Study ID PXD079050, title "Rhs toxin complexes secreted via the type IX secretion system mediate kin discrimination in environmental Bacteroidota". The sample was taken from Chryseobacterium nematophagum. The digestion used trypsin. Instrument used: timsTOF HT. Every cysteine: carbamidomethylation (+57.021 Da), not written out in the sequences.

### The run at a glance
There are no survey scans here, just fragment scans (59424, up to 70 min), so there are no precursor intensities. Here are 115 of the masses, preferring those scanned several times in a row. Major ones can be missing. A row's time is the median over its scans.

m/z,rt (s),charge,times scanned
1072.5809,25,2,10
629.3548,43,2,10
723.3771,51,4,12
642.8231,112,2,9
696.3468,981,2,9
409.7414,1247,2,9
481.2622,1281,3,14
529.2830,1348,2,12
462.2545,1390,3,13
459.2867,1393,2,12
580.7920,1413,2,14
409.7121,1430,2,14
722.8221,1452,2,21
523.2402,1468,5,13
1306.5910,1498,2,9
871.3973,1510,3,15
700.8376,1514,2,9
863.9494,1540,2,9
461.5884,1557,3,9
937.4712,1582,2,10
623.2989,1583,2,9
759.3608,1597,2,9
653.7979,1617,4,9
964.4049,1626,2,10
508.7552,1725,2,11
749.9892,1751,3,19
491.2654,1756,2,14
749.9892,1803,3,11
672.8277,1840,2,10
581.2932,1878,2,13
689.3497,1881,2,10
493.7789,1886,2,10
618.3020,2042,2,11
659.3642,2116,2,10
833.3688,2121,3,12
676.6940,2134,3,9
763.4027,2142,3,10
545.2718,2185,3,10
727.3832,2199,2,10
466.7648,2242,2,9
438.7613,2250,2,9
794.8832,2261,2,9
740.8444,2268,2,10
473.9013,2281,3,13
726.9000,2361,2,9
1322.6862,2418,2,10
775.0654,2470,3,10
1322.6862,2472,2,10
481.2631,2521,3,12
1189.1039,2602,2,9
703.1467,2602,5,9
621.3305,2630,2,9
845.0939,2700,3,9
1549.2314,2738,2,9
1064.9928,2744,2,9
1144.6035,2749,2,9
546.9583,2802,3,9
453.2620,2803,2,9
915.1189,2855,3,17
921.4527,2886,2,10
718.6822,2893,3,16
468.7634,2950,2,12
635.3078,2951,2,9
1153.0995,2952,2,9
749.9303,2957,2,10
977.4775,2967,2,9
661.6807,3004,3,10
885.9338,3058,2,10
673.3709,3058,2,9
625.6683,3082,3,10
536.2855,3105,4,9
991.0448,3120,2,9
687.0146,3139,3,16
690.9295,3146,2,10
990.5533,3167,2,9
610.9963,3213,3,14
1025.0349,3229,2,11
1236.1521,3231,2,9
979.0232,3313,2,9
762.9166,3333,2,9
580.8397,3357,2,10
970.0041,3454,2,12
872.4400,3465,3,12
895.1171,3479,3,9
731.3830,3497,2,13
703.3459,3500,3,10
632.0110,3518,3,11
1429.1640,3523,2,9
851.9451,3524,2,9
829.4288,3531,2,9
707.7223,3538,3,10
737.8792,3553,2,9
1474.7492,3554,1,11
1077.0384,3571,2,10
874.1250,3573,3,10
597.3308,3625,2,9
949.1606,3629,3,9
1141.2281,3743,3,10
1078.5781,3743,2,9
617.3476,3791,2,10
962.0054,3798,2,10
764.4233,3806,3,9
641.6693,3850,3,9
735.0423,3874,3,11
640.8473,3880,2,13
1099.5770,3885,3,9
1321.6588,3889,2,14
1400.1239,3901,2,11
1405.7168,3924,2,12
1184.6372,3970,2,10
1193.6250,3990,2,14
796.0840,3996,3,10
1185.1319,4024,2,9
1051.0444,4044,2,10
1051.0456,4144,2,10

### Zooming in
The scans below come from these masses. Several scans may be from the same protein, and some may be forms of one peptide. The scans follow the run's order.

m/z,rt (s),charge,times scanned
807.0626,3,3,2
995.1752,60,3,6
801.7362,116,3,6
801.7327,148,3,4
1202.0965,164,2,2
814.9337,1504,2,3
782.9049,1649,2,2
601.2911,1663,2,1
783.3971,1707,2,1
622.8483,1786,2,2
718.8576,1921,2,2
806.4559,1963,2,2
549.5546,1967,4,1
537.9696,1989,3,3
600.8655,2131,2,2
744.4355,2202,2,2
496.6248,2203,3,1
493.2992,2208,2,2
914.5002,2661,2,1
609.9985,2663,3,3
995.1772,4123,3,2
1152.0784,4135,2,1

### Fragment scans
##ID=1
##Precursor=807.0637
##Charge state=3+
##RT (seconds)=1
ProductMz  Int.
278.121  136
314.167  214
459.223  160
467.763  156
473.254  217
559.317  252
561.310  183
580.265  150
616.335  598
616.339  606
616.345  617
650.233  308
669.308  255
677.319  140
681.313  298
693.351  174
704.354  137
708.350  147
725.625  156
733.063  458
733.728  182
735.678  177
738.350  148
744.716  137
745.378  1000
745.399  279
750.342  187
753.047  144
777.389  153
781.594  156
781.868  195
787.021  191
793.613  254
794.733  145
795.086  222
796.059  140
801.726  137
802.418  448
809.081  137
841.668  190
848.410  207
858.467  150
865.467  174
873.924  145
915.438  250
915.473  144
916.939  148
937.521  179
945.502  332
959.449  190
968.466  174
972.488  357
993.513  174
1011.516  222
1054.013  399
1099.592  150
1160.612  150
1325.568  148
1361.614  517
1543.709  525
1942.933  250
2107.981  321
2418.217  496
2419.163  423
Peptide candidates:
#1 EAIYLEEGHM(ox)ATISLEGGVDIR	confident
Source protein: Glutamine--fructose-6-phosphate aminotransferase [isomerizing] (glmS, A0A3M7L8C3)
Explained peaks: 314.17 is b3, 459.22 is b4-H2O, 473.25 is y9++, 559.32 is y5, 616.34 is y6, 681.31 is b12++, 745.38 is y7, 777.39 is y15-H2O++, 848.41 is b7, 858.47 is y8, 915.44 is y17++, 945.50 is y9, 959.45 is b18++, 1361.61 is b12, 1543.71 is b14-H2O, 1942.93 is y18

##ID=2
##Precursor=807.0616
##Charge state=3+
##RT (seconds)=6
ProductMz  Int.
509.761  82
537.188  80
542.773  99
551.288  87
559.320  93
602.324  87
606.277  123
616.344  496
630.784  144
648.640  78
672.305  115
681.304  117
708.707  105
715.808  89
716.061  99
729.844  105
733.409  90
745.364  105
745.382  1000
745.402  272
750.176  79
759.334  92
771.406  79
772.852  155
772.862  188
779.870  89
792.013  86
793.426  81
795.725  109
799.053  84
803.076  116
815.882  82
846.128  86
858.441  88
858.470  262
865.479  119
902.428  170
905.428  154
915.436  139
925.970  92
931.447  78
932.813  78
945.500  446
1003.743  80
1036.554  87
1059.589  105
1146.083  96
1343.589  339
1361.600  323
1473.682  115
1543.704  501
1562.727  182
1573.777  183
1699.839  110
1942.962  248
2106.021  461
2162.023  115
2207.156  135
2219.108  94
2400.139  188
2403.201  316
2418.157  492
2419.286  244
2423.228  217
Same precursor as scan 1 and at about the same time. Recurring here: that scan's b12++, y5, y6, y7, y8, y9, y17++ and y18.
Peptide candidates:
#1 EAIYLEEGHM(ox)ATISLEGGVDIR	confident
Source protein: Glutamine--fructose-6-phosphate aminotransferase [isomerizing] (glmS, A0A3M7L8C3)
Explained peaks: 559.32 is y5, 616.34 is y6, 630.78 is b11++, 672.31 is b12-H2O++, 681.30 is b12++, 745.38 is y7, 858.47 is y8, 902.43 is b16++, 905.43 is b8, 915.44 is y17++, 945.50 is y9, 1343.59 is b12-H2O, 1361.60 is b12, 1543.70 is b14-H2O, 1942.96 is y18, 2106.02 is y19, 2219.11 is y20

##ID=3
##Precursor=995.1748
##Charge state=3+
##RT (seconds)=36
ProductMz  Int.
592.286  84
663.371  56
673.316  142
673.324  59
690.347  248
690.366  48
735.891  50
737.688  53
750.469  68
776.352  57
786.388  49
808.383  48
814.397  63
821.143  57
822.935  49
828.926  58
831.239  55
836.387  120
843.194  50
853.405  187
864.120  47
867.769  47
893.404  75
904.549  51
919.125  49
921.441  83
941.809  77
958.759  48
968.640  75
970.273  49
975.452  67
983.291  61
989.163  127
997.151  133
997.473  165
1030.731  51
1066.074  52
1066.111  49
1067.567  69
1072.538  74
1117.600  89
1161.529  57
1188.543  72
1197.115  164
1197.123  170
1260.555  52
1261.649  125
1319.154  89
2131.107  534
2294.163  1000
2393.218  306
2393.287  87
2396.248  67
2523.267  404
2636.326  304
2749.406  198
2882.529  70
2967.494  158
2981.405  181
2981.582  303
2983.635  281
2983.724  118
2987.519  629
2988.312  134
Peptide candidates:
#1 YALNEVYGAYAITVMHEDFPGVLVVGR	possible
Source protein: Glutamine--fructose-6-phosphate aminotransferase [isomerizing] (glmS, A0A3M7L8C3), if the peptide is right
Explained peaks: 673.32 is b6-NH3, 690.35 is b6, 836.39 is b7-NH3, 853.41 is b7, 893.40 is b8-NH3, 989.16 is parent-H2O+++, 1197.12 is y22++, 1261.65 is y23++, 2131.11 is y20, 2294.16 is y21, 2393.22 is y22, 2636.33 is y24, 2749.41 is y25

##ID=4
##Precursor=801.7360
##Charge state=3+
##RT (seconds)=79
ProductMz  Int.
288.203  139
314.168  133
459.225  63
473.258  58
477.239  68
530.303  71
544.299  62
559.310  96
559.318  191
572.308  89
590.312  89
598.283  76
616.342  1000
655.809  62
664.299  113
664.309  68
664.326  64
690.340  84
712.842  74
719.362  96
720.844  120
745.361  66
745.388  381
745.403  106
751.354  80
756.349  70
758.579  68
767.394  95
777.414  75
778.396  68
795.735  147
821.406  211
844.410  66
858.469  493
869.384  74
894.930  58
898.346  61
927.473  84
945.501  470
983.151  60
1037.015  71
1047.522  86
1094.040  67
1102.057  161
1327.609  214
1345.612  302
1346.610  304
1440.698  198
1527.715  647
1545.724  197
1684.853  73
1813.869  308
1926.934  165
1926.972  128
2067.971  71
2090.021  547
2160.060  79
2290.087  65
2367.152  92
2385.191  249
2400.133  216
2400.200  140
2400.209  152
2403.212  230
Against scan 2, this peptide measures about 15.98 Da lighter. Recurring here: scan 2's y5, y6, y7, y8 and y9. Moved by the same mass: that scan's b12 to 1345.61, y18 to 1926.97, y19 to 2090.02.
Peptide candidates:
#1 EAIYLEEGHMATISLEGGVDIR	confident
Source protein: Glutamine--fructose-6-phosphate aminotransferase [isomerizing] (glmS, A0A3M7L8C3)
Explained peaks: 288.20 is y2, 314.17 is b3, 459.23 is b4-H2O, 473.26 is y9++, 477.24 is b4, 559.32 is y5, 572.31 is b5-H2O, 590.31 is b5, 616.34 is y6, 664.30 is b12-H2O++, 719.36 is b6, 720.84 is b13-H2O++, 745.39 is y7, 778.40 is y15++, 795.74 is parent-H2O+++, 858.47 is y8, 927.47 is y9-H2O, 945.50 is y9, 1037.02 is y19-NH3++, 1102.06 is y20++, 1327.61 is b12-H2O, 1345.61 is b12, 1346.61 is b12 isotope, 1440.70 is b13-H2O, 1527.72 is b14-H2O, 1545.72 is b14, 1684.85 is y16, 1813.87 is y17, 1926.97 is y18, 2090.02 is y19

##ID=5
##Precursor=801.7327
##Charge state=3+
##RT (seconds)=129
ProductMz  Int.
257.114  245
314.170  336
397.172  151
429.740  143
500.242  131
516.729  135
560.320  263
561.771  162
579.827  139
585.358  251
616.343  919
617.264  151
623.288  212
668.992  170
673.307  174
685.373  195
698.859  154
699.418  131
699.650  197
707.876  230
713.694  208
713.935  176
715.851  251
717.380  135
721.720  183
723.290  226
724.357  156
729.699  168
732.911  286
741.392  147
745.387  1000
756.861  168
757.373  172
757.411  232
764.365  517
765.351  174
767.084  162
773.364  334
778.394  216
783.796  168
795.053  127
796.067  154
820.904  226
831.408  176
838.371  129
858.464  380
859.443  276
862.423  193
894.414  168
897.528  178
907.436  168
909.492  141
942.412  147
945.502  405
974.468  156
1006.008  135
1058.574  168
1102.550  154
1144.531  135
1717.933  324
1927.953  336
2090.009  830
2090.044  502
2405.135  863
The same precursor as scan 4. Shared peaks include that scan's b3, y6, y7, y8, y9, y15++ and y19.
Peptide candidates:
#1 EAIYLEEGHMATISLEGGVDIR	probable
Source protein: Glutamine--fructose-6-phosphate aminotransferase [isomerizing] (glmS, A0A3M7L8C3)
Explained peaks: 314.17 is b3, 429.74 is y8++, 616.34 is y6, 673.31 is b12++, 745.39 is y7, 764.37 is b14-H2O++, 773.36 is b14++, 778.39 is y15++, 796.07 is parent-NH3+++, 820.90 is b15-H2O++, 858.46 is y8, 894.41 is b16++, 907.44 is y17++, 945.50 is y9, 1058.57 is y10, 2090.01 is y19

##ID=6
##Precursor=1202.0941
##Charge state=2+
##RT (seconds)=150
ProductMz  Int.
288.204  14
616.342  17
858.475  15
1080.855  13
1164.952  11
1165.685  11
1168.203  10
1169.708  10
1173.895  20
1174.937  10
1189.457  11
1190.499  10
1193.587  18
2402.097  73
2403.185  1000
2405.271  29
Same neutral mass as scan 4, at another charge. The peaks in common include scan 4's y2, y6 and y8.
Peptide candidates:
#1 EAIYLEEGHMATISLEGGVDIR	possible
Source protein: Glutamine--fructose-6-phosphate aminotransferase [isomerizing] (glmS, A0A3M7L8C3), if the peptide is right
Explained peaks: 288.20 is y2, 616.34 is y6, 858.48 is y8, 1193.59 is parent-NH3++, 2403.19 is parent

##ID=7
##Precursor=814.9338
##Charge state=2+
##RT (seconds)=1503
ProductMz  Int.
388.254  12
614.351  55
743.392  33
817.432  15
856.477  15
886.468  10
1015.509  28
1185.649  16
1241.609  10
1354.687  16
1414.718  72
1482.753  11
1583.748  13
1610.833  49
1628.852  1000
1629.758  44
Peptide candidates:
#1 TINDNSKIEPEIQK	confident
Source protein: Glutamine--fructose-6-phosphate aminotransferase [isomerizing] (glmS, A0A3M7L8C3)
Explained peaks: 388.25 is y3, 614.35 is y5, 743.39 is y6, 856.48 is y7, 886.47 is b8, 1015.51 is b9, 1185.65 is y10, 1241.61 is b11, 1354.69 is b12, 1414.72 is y12, 1482.75 is b13, 1628.85 is parent

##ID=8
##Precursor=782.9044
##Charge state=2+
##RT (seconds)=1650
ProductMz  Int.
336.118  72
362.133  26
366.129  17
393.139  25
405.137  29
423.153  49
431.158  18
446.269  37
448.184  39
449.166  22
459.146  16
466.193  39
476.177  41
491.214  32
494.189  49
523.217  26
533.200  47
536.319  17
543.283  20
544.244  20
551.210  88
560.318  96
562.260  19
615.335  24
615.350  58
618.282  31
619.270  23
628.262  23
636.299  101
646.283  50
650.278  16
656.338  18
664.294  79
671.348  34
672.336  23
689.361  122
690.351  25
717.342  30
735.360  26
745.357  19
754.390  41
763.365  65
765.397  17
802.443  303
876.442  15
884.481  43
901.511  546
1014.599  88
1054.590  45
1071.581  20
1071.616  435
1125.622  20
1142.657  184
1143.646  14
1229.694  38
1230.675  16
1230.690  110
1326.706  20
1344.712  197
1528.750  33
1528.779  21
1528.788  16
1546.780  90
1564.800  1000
Peptide candidates:
#1 GYDSAGIVLENGNKK	confident
Source protein: Glutamine--fructose-6-phosphate aminotransferase [isomerizing] (glmS, A0A3M7L8C3)
Explained peaks: 336.12 is b3, 366.13 is YDS internal, 405.14 is b4-H2O, 423.15 is b4, 446.27 is y4, 466.19 is a5, 476.18 is b5-H2O, 494.19 is b5, 523.22 is a6, 533.20 is b6-H2O, 536.32 is y10++, 543.28 is y5-NH3, 551.21 is b6, 560.32 is y5, 615.35 is y12++, 636.30 is a7, 646.28 is b7-H2O, 664.29 is b7, 671.35 is y6-H2O, 672.34 is y6-NH3, 689.36 is y6, 745.36 is b8-H2O, 754.39 is y14++, 763.37 is b8, 802.44 is y7, 876.44 is b9, 884.48 is y8-NH3, 901.51 is y8, 1014.60 is y9, 1054.59 is y10-NH3, 1071.62 is y10, 1125.62 is y11-NH3, 1142.66 is y11, 1229.69 is y12, 1326.71 is y13-H2O, 1344.71 is y13, 1564.80 is parent

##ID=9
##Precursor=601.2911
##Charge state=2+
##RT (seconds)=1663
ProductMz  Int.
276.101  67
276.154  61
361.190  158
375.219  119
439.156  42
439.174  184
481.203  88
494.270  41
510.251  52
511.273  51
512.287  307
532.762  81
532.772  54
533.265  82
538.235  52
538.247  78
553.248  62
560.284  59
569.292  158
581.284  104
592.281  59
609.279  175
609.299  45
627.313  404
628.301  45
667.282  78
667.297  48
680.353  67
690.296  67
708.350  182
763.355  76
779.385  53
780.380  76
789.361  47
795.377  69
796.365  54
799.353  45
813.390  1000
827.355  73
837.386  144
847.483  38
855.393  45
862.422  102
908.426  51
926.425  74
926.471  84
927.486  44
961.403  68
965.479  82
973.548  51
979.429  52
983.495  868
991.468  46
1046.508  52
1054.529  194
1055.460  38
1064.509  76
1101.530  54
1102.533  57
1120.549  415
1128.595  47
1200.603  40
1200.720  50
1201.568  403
Peptide candidates:
#1 M(ox)AGIWDHVEK	confident
Source protein: Glutamine--fructose-6-phosphate aminotransferase [isomerizing] (glmS, A0A3M7L8C3)
Explained peaks: 276.10 is b3, 276.15 is y2, 375.22 is y3, 439.17 is WDH internal, 481.20 is DHVE internal, 494.27 is y4-H2O, 512.29 is y4, 569.29 is parent-CH4SO++, 592.28 is parent-H2O++, 609.30 is y5-H2O, 627.31 is y5, 690.30 is b6, 763.36 is b7-CH4SO, 795.38 is y6-H2O, 796.37 is y6-NH3, 799.35 is a7, 813.39 is y6, 827.36 is b7, 862.42 is b8-CH4SO, 908.43 is b8-H2O, 926.43 is b8, 926.47 is y7, 965.48 is y8-H2O, 983.50 is y8, 991.47 is b9-CH4SO, 1054.53 is y9, 1055.46 is b9, 1201.57 is parent

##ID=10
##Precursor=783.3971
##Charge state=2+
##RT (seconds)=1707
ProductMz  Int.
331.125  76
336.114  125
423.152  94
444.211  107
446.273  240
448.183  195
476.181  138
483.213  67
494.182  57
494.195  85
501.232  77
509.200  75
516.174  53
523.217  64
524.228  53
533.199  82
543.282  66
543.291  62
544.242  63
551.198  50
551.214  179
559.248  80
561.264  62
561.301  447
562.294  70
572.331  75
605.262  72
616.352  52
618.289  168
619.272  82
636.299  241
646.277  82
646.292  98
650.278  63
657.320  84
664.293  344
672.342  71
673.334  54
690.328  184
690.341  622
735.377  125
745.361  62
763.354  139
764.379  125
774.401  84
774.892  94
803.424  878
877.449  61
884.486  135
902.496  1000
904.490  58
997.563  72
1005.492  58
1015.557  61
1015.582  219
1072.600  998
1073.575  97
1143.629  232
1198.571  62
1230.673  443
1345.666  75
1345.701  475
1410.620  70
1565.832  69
Compared with scan 8, this peptide measures about 0.99 Da heavier. The peaks in common include scan 8's b3, b4, b5, b6, b7, b8 and y4. Shifted by that mass: that scan's y5 to 561.30, y6 to 690.34, y7 to 803.42, y8 to 902.50, y9 to 1015.58.
Peptide candidates:
#1 GYDSAGIVLEN(deam)GNKK	confident
Source protein: Glutamine--fructose-6-phosphate aminotransferase [isomerizing] (glmS, A0A3M7L8C3)
Explained peaks: 331.13 is DSAG internal, 336.11 is b3, 423.15 is b4, 446.27 is y4, 476.18 is b5-H2O, 494.18 is b5, 523.22 is a6, 533.20 is b6-H2O, 551.21 is b6, 561.30 is y5, 572.33 is y11++, 636.30 is a7, 646.28 is b7-H2O, 664.29 is b7, 672.34 is y6-H2O, 690.34 is y6, 745.36 is b8-H2O, 763.35 is b8, 774.40 is parent-H2O++, 774.89 is parent-NH3++, 803.42 is y7, 884.49 is y8-H2O, 902.50 is y8, 997.56 is y9-H2O, 1005.49 is b10, 1015.58 is y9, 1072.60 is y10, 1143.63 is y11, 1230.67 is y12, 1345.70 is y13

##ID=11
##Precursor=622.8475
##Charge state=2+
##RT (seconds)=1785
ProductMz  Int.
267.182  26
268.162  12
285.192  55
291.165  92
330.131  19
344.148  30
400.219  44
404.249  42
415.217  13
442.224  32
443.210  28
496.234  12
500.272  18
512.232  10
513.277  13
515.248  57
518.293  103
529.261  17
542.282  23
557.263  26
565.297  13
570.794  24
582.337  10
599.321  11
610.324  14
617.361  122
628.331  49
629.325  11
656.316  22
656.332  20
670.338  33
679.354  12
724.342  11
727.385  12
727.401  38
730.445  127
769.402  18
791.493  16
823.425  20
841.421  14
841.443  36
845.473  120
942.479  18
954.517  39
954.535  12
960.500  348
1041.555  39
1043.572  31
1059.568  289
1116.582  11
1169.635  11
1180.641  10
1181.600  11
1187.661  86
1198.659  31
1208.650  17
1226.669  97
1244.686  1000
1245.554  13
Peptide candidates:
#1 GKVDDLVNISGK	confident
Source protein: Glutamine--fructose-6-phosphate aminotransferase [isomerizing] (glmS, A0A3M7L8C3)
Explained peaks: 267.18 is b3-H2O, 268.16 is b3-NH3, 285.19 is b3, 291.17 is y3, 330.13 is VDD internal, 400.22 is b4, 404.25 is y4, 443.21 is VDDL internal, 515.25 is b5, 518.29 is y5, 610.32 is b6-H2O, 617.36 is y6, 628.33 is b6, 727.40 is b7, 730.45 is y7, 823.43 is b8-H2O, 841.44 is b8, 845.47 is y8, 954.52 is b9, 960.50 is y9, 1041.56 is b10, 1059.57 is y10, 1187.66 is y11, 1244.69 is parent

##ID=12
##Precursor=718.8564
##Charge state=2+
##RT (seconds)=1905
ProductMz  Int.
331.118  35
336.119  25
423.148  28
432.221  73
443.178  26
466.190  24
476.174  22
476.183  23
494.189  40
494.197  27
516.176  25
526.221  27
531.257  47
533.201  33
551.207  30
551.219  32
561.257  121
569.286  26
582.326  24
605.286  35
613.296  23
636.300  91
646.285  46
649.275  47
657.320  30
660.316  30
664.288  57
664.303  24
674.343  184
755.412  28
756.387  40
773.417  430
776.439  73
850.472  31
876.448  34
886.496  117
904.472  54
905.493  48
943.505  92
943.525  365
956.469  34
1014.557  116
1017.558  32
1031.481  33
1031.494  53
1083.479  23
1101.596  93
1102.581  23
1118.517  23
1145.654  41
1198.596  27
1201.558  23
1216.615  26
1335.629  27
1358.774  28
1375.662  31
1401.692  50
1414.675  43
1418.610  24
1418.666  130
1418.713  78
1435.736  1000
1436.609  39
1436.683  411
Against scan 8, the neutral mass is about 128.10 Da lighter. Recurring here: scan 8's b3, b4, b5, b6, b7 and b9. Shifted by that mass: that scan's y5 to 432.22 (y4 here), y6 to 561.26 (y5 here), y7 to 674.34 (y6 here), y8 to 773.42 (y7 here), y9 to 886.50 (y8 here).
Peptide candidates:
#1 GYDSAGIVLENGNK	confident
Source protein: Glutamine--fructose-6-phosphate aminotransferase [isomerizing] (glmS, A0A3M7L8C3)
Explained peaks: 336.12 is b3, 423.15 is b4, 432.22 is y4, 466.19 is a5, 476.17 is b5-H2O, 494.19 is b5, 533.20 is b6-H2O, 551.21 is b6, 561.26 is y5, 636.30 is a7, 646.29 is b7-H2O, 657.32 is y6-NH3, 664.29 is b7, 674.34 is y6, 755.41 is y7-H2O, 756.39 is y7-NH3, 773.42 is y7, 876.45 is b9, 886.50 is y8, 943.53 is y9, 1014.56 is y10, 1101.60 is y11, 1198.60 is y12-H2O, 1216.62 is y12

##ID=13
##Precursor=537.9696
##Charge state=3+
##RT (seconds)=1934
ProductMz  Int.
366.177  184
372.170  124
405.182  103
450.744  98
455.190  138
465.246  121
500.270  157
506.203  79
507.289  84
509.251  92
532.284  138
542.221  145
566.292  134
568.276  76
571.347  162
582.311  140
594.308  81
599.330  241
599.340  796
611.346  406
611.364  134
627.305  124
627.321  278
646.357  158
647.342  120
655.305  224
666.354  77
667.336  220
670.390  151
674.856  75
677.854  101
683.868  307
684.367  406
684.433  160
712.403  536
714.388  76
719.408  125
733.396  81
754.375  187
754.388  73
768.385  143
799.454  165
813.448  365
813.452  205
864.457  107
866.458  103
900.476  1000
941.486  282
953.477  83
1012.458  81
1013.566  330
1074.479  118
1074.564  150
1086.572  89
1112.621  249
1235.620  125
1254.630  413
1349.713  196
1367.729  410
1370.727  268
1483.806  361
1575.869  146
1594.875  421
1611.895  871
Peptide candidates:
#1 KIEEVLSTTHDLVK	confident
Source protein: Glutamine--fructose-6-phosphate aminotransferase [isomerizing] (glmS, A0A3M7L8C3)
Explained peaks: 366.18 is HDL internal, 450.74 is y8++, 455.19 is TTHD internal, 465.25 is HDLV internal, 500.27 is b4, 507.29 is y9++, 532.28 is parent-NH3+++, 571.35 is a5, 582.31 is b5-NH3, 599.34 is b5, 611.35 is y5, 627.32 is b11++, 674.86 is b12-H2O++, 683.87 is b12++, 684.37 is b12++ isotope, 712.40 is y6, 733.40 is b13++, 799.45 is b7, 813.45 is y7, 900.48 is y8, 1013.57 is y9, 1112.62 is y10, 1235.62 is b11-H2O, 1349.71 is b12-NH3, 1370.73 is y12, 1483.81 is y13, 1611.90 is parent

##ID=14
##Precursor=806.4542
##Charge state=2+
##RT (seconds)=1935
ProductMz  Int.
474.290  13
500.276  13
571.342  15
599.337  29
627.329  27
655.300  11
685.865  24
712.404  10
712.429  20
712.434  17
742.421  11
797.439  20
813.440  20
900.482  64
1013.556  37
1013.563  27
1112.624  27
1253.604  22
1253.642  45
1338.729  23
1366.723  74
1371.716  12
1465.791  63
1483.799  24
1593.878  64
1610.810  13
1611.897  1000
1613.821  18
The same neutral mass as scan 13, at another charge and at about the same time. Shared peaks include that scan's b5, b11++, y6, y7, y8, y9, y10 and y13.
Peptide candidates:
#1 KIEEVLSTTHDLVK	confident
Source protein: Glutamine--fructose-6-phosphate aminotransferase [isomerizing] (glmS, A0A3M7L8C3)
Explained peaks: 474.29 is y4, 500.28 is b4, 571.34 is a5, 599.34 is b5, 627.33 is b11++, 685.87 is y12++, 712.40 is y6, 712.43 is b6, 797.44 is parent-H2O++, 813.44 is y7, 900.48 is y8, 1013.56 is y9, 1112.62 is y10, 1253.64 is b11, 1338.73 is a12, 1366.72 is b12, 1465.79 is b13, 1483.80 is y13, 1611.90 is parent

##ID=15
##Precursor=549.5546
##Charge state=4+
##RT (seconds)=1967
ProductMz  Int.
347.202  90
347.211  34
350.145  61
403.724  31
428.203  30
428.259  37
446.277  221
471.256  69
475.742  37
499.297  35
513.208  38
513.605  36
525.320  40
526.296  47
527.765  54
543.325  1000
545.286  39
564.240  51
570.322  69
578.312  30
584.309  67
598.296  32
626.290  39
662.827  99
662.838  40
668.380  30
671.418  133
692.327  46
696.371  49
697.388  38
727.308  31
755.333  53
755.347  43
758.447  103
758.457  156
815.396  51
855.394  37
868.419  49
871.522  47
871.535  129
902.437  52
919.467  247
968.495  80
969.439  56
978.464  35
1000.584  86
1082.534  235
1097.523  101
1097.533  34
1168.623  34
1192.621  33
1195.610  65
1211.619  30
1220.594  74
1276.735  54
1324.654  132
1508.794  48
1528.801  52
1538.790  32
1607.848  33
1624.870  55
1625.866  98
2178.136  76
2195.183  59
Peptide candidates:
#1 NIKDVPHDYIELSKPVTAR	confident
Source protein: Xylosidase (D1631_01205, A0A3M7TCC2)
Explained peaks: 347.20 is y3, 350.15 is PHD internal, 428.26 is y4-H2O, 446.28 is y4, 471.26 is b4, 513.21 is PHDY internal, 525.32 is y5-H2O, 526.30 is y5-NH3, 543.33 is y5, 545.29 is parent-NH3++++, 570.32 is b5, 626.29 is PHDYI internal, 662.83 is b11++, 671.42 is y6, 696.37 is y12++, 755.33 is PHDYIE internal, 758.46 is y7, 871.54 is y8, 902.44 is b8-NH3, 919.47 is b8, 1000.58 is y9, 1082.53 is b9, 1195.61 is b10, 1276.74 is y11, 1324.65 is b11, 1528.80 is y13, 1607.85 is y14-H2O, 1625.87 is y14, 2195.18 is parent

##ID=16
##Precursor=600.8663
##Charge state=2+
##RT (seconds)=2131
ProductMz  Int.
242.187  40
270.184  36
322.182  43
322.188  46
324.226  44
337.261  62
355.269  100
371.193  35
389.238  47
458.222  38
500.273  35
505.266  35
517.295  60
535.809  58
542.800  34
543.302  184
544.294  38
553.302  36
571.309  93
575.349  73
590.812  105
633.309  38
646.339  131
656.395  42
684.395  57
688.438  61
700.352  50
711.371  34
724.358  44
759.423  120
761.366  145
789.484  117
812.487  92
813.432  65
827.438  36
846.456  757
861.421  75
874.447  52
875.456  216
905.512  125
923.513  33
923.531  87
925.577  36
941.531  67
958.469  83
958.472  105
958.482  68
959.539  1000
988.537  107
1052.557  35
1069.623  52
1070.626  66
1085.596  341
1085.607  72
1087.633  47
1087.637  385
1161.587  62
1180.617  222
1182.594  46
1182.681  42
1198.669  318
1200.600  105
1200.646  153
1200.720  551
Peptide candidates:
#1 LKLSLEQIEK	confident
Source protein: Glutamine--fructose-6-phosphate aminotransferase [isomerizing] (glmS, A0A3M7L8C3)
Explained peaks: 242.19 is b2, 337.26 is b3-H2O, 355.27 is b3, 371.19 is LEQ internal, 389.24 is y3, 458.22 is SLEQ internal, 500.27 is y4-NH3, 517.30 is y4, 535.81 is y9-NH3++, 646.34 is y5, 759.42 is y6, 812.49 is b7, 846.46 is y7, 925.58 is b8, 941.53 is y8-H2O, 959.54 is y8, 1069.62 is y9-H2O, 1070.63 is y9-H2O isotope, 1087.64 is y9, 1200.72 is parent
Apparently also in the isolation window: IPIIQEEVEK [z=2] - 324.23 is b3, 633.31 is y5, 761.37 is y6, 874.45 is y7

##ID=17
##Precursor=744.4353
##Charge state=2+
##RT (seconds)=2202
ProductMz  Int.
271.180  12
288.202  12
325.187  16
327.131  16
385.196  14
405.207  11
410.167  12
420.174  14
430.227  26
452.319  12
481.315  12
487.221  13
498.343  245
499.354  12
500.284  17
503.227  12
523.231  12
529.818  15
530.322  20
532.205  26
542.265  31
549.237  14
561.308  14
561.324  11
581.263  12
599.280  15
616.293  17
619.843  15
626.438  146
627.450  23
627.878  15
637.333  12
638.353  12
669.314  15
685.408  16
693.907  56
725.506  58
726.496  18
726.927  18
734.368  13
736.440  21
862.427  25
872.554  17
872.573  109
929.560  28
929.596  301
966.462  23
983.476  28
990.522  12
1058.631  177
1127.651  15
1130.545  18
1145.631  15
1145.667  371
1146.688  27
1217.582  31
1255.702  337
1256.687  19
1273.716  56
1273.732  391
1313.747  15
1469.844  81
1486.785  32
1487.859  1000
Peptide candidates:
#1 TLQSEGFVKPILR	confident
Source protein: Xylosidase (D1631_01205, A0A3M7TCC2)
Explained peaks: 271.18 is y2-NH3, 288.20 is y2, 325.19 is b3-H2O, 430.23 is b4, 452.32 is KPIL internal, 481.32 is y4-NH3, 498.34 is y4, 529.82 is y9++, 616.29 is b6, 626.44 is y5, 685.41 is y12-NH3++, 693.91 is y12++, 725.51 is y6, 862.43 is b8, 872.57 is y7, 929.60 is y8, 990.52 is b9, 1058.63 is y9, 1127.65 is y10-H2O, 1145.67 is y10, 1255.70 is y11-H2O, 1256.69 is y11-NH3, 1273.73 is y11, 1313.75 is b12, 1487.86 is parent

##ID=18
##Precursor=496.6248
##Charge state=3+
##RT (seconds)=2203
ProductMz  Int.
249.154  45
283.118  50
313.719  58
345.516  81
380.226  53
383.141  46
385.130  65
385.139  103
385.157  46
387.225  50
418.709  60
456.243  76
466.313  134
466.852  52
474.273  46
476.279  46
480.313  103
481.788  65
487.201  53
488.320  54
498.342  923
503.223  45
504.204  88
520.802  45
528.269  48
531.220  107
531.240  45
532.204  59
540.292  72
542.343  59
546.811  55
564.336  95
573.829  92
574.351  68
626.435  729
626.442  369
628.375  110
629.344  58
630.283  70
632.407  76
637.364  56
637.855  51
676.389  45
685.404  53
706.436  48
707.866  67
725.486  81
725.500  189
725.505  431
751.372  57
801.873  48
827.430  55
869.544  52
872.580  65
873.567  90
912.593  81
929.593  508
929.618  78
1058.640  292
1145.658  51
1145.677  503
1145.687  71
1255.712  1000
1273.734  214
Same neutral mass as scan 17, in a different charge state and at about the same time. Shared peaks include that scan's y4, y5, y6, y7, y8, y9, y10 and y11.
Peptide candidates:
#1 TLQSEGFVKPILR	confident
Source protein: Xylosidase (D1631_01205, A0A3M7TCC2)
Explained peaks: 313.72 is y5++, 498.34 is y4, 564.34 is y10-H2O++, 626.44 is y5, 637.36 is y11++, 685.40 is y12-NH3++, 725.51 is y6, 872.58 is y7, 929.59 is y8, 1058.64 is y9, 1145.66 is y10, 1255.71 is y11-H2O, 1273.73 is y11

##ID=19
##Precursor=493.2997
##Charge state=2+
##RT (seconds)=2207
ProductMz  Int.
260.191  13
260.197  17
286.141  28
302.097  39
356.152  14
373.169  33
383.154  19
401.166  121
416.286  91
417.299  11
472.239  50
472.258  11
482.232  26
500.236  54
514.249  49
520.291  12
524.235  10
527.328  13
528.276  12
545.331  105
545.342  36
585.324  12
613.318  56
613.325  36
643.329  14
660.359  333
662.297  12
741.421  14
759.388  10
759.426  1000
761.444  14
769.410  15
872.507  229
Peptide candidates:
#1 LLVDEGVIK	confident
Source protein: Glutamine--fructose-6-phosphate aminotransferase [isomerizing] (glmS, A0A3M7L8C3)
Explained peaks: 260.20 is y2, 286.14 is EGV internal, 302.10 is DEG internal, 401.17 is VDEG internal, 416.29 is y4, 545.33 is y5, 643.33 is y6-NH3, 660.36 is y6, 741.42 is y7-H2O, 759.43 is y7, 872.51 is y8

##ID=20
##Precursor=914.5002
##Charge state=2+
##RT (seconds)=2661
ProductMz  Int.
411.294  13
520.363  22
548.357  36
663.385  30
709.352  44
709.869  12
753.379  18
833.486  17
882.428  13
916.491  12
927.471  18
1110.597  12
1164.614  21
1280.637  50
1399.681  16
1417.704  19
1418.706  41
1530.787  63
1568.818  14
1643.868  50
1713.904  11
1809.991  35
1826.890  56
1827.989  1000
Peptide candidates:
#1 IAIIHN(deam)GIIENYDTIK	confident
Source protein: Glutamine--fructose-6-phosphate aminotransferase [isomerizing] (glmS, A0A3M7L8C3)
Explained peaks: 411.29 is b4, 520.36 is a5, 548.36 is b5, 663.39 is b6, 709.35 is y12++, 753.38 is y6, 833.49 is b8, 882.43 is y7, 1280.64 is y11, 1399.68 is y12-H2O, 1417.70 is y12, 1530.79 is y13, 1568.82 is b14, 1643.87 is y14, 1827.99 is parent

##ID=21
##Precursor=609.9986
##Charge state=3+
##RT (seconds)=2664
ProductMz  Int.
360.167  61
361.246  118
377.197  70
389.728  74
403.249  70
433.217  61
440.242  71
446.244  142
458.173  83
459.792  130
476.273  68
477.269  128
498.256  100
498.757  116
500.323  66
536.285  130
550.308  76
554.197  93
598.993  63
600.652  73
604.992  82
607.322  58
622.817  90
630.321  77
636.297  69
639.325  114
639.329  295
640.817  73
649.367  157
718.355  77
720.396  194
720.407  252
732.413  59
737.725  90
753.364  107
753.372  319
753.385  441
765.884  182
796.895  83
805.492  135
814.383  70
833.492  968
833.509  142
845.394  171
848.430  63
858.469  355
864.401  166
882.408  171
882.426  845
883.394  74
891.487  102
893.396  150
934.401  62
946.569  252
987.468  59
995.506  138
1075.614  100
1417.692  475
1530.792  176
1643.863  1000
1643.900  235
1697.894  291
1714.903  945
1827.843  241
The same neutral mass as scan 20, at another charge and at about the same time. Shared peaks include scan 20's b8, y6, y7, y12, y13 and y14.
Peptide candidates:
#1 IAIIHN(deam)GIIENYDTIK	probable
Source protein: Glutamine--fructose-6-phosphate aminotransferase [isomerizing] (glmS, A0A3M7L8C3)
Explained peaks: 361.25 is y3, 377.20 is y6++, 476.27 is y4, 498.26 is y8++, 498.76 is y8++ isotope, 639.33 is y5, 640.82 is y11++, 720.41 is b7, 753.37 is y6, 765.88 is y13++, 805.49 is a8, 833.49 is b8, 864.40 is y7-H2O, 882.43 is y7, 946.57 is b9, 995.51 is y8, 1075.61 is b10, 1417.69 is y12, 1530.79 is y13, 1643.86 is y14, 1697.89 is y15-NH3, 1714.90 is y15

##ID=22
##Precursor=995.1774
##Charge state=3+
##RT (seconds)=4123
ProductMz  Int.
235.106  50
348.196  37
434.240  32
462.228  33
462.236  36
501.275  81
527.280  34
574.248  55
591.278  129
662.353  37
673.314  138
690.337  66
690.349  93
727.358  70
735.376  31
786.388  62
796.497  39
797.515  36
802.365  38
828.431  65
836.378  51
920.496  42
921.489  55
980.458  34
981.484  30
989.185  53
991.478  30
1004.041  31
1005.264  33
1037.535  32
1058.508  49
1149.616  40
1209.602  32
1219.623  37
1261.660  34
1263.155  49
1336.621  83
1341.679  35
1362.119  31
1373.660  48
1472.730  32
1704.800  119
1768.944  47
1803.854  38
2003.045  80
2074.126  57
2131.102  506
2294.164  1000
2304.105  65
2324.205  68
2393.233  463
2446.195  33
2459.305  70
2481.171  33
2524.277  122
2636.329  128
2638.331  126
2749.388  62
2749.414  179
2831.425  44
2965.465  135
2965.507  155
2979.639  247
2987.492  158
Peptide candidates:
#1 YALNEVYGAYAITVMHEDFPGVLVVGR	probable
Source protein: Glutamine--fructose-6-phosphate aminotransferase [isomerizing] (glmS, A0A3M7L8C3)
Explained peaks: 235.11 is b2, 348.20 is b3, 434.24 is a4, 462.24 is b4, 574.25 is b5-NH3, 591.28 is b5, 662.35 is a6, 673.31 is b6-NH3, 690.35 is b6, 796.50 is y8, 828.43 is y15++, 836.38 is b7-NH3, 920.50 is y17++, 981.48 is b9, 989.19 is parent-H2O+++, 1037.54 is y19++, 1261.66 is y23++, 1768.94 is y16, 2003.05 is y18, 2131.10 is y20, 2294.16 is y21, 2393.23 is y22, 2636.33 is y24, 2749.41 is y25

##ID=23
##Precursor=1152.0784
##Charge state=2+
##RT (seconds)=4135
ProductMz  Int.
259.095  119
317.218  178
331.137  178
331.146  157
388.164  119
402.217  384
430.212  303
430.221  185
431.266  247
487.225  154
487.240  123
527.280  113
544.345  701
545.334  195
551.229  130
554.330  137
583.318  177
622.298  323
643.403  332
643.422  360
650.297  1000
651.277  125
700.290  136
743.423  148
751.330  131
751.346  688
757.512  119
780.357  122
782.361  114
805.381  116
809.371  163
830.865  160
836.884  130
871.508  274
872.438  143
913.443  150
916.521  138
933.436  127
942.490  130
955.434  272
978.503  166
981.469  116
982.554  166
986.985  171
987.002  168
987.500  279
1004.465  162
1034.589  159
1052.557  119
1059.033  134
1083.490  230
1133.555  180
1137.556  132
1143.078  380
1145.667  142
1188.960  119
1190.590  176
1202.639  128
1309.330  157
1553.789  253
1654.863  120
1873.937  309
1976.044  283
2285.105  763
Peptide candidates:
#1 CGIVGYTGFQDAYDIVINGLK	confident
Source protein: Glutamine--fructose-6-phosphate aminotransferase [isomerizing] (glmS, A0A3M7L8C3)
Explained peaks: 317.22 is y3, 331.15 is b3, 402.22 is a4, 430.21 is b4, 431.27 is y4, 487.24 is b5, 544.35 is y5, 622.30 is a6, 643.42 is y6, 650.30 is b6, 751.35 is b7, 955.43 is b9, 978.50 is y18-NH3++, 987.00 is y18++, 987.50 is y18++ isotope, 1034.59 is y9, 1083.49 is b10, 1143.08 is parent-H2O++, 1202.64 is y11-H2O, 1873.94 is y17

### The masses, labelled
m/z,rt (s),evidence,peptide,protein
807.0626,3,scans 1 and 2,EAIYLEEGHM(ox)ATISLEGGVDIR,glmS
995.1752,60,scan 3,YALNEVYGAYAITVMHEDFPGVLVVGR (uncertain),"glmS, if the peptide is right"
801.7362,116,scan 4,EAIYLEEGHMATISLEGGVDIR,glmS
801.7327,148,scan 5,EAIYLEEGHMATISLEGGVDIR,glmS
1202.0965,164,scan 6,EAIYLEEGHMATISLEGGVDIR (uncertain),"glmS, if the peptide is right"
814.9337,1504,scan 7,TINDNSKIEPEIQK,glmS
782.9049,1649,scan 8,GYDSAGIVLENGNKK,glmS
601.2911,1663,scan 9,M(ox)AGIWDHVEK,glmS
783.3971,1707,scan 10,GYDSAGIVLEN(deam)GNKK,glmS
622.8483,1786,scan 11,GKVDDLVNISGK,glmS
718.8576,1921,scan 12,GYDSAGIVLENGNK,glmS
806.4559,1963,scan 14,KIEEVLSTTHDLVK,glmS
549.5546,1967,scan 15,NIKDVPHDYIELSKPVTAR,Xylosidase (A0A3M7TCC2)
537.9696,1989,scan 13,KIEEVLSTTHDLVK,glmS
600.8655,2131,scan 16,LKLSLEQIEK,glmS
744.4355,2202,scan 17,TLQSEGFVKPILR,Xylosidase (A0A3M7TCC2)
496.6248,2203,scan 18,TLQSEGFVKPILR,Xylosidase (A0A3M7TCC2)
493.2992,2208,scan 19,LLVDEGVIK,glmS
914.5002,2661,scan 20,IAIIHN(deam)GIIENYDTIK,glmS
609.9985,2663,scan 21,IAIIHN(deam)GIIENYDTIK,glmS
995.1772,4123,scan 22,YALNEVYGAYAITVMHEDFPGVLVVGR,glmS
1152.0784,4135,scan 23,CGIVGYTGFQDAYDIVINGLK,glmS

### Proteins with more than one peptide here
- Scans 1, 2, 4, 5, 7, 8, 9, 10, 11, 12, 13, 14, 16, 19, 20, 21, 22 and 23: 12 peptides of Glutamine--fructose-6-phosphate aminotransferase [isomerizing] (glmS, A0A3M7L8C3). These scans cover residues 2-22, 28-42, 50-61, 96-111, 152-178, 207-252, 278-296 and 451-464 of its 617 residues. Scans 3 and 6 may belong here too.
- Scans 15, 17 and 18: 2 peptides of Xylosidase (D1631_01205, A0A3M7TCC2). These scans cover residues 179-191 and 446-464 of its 585 residues.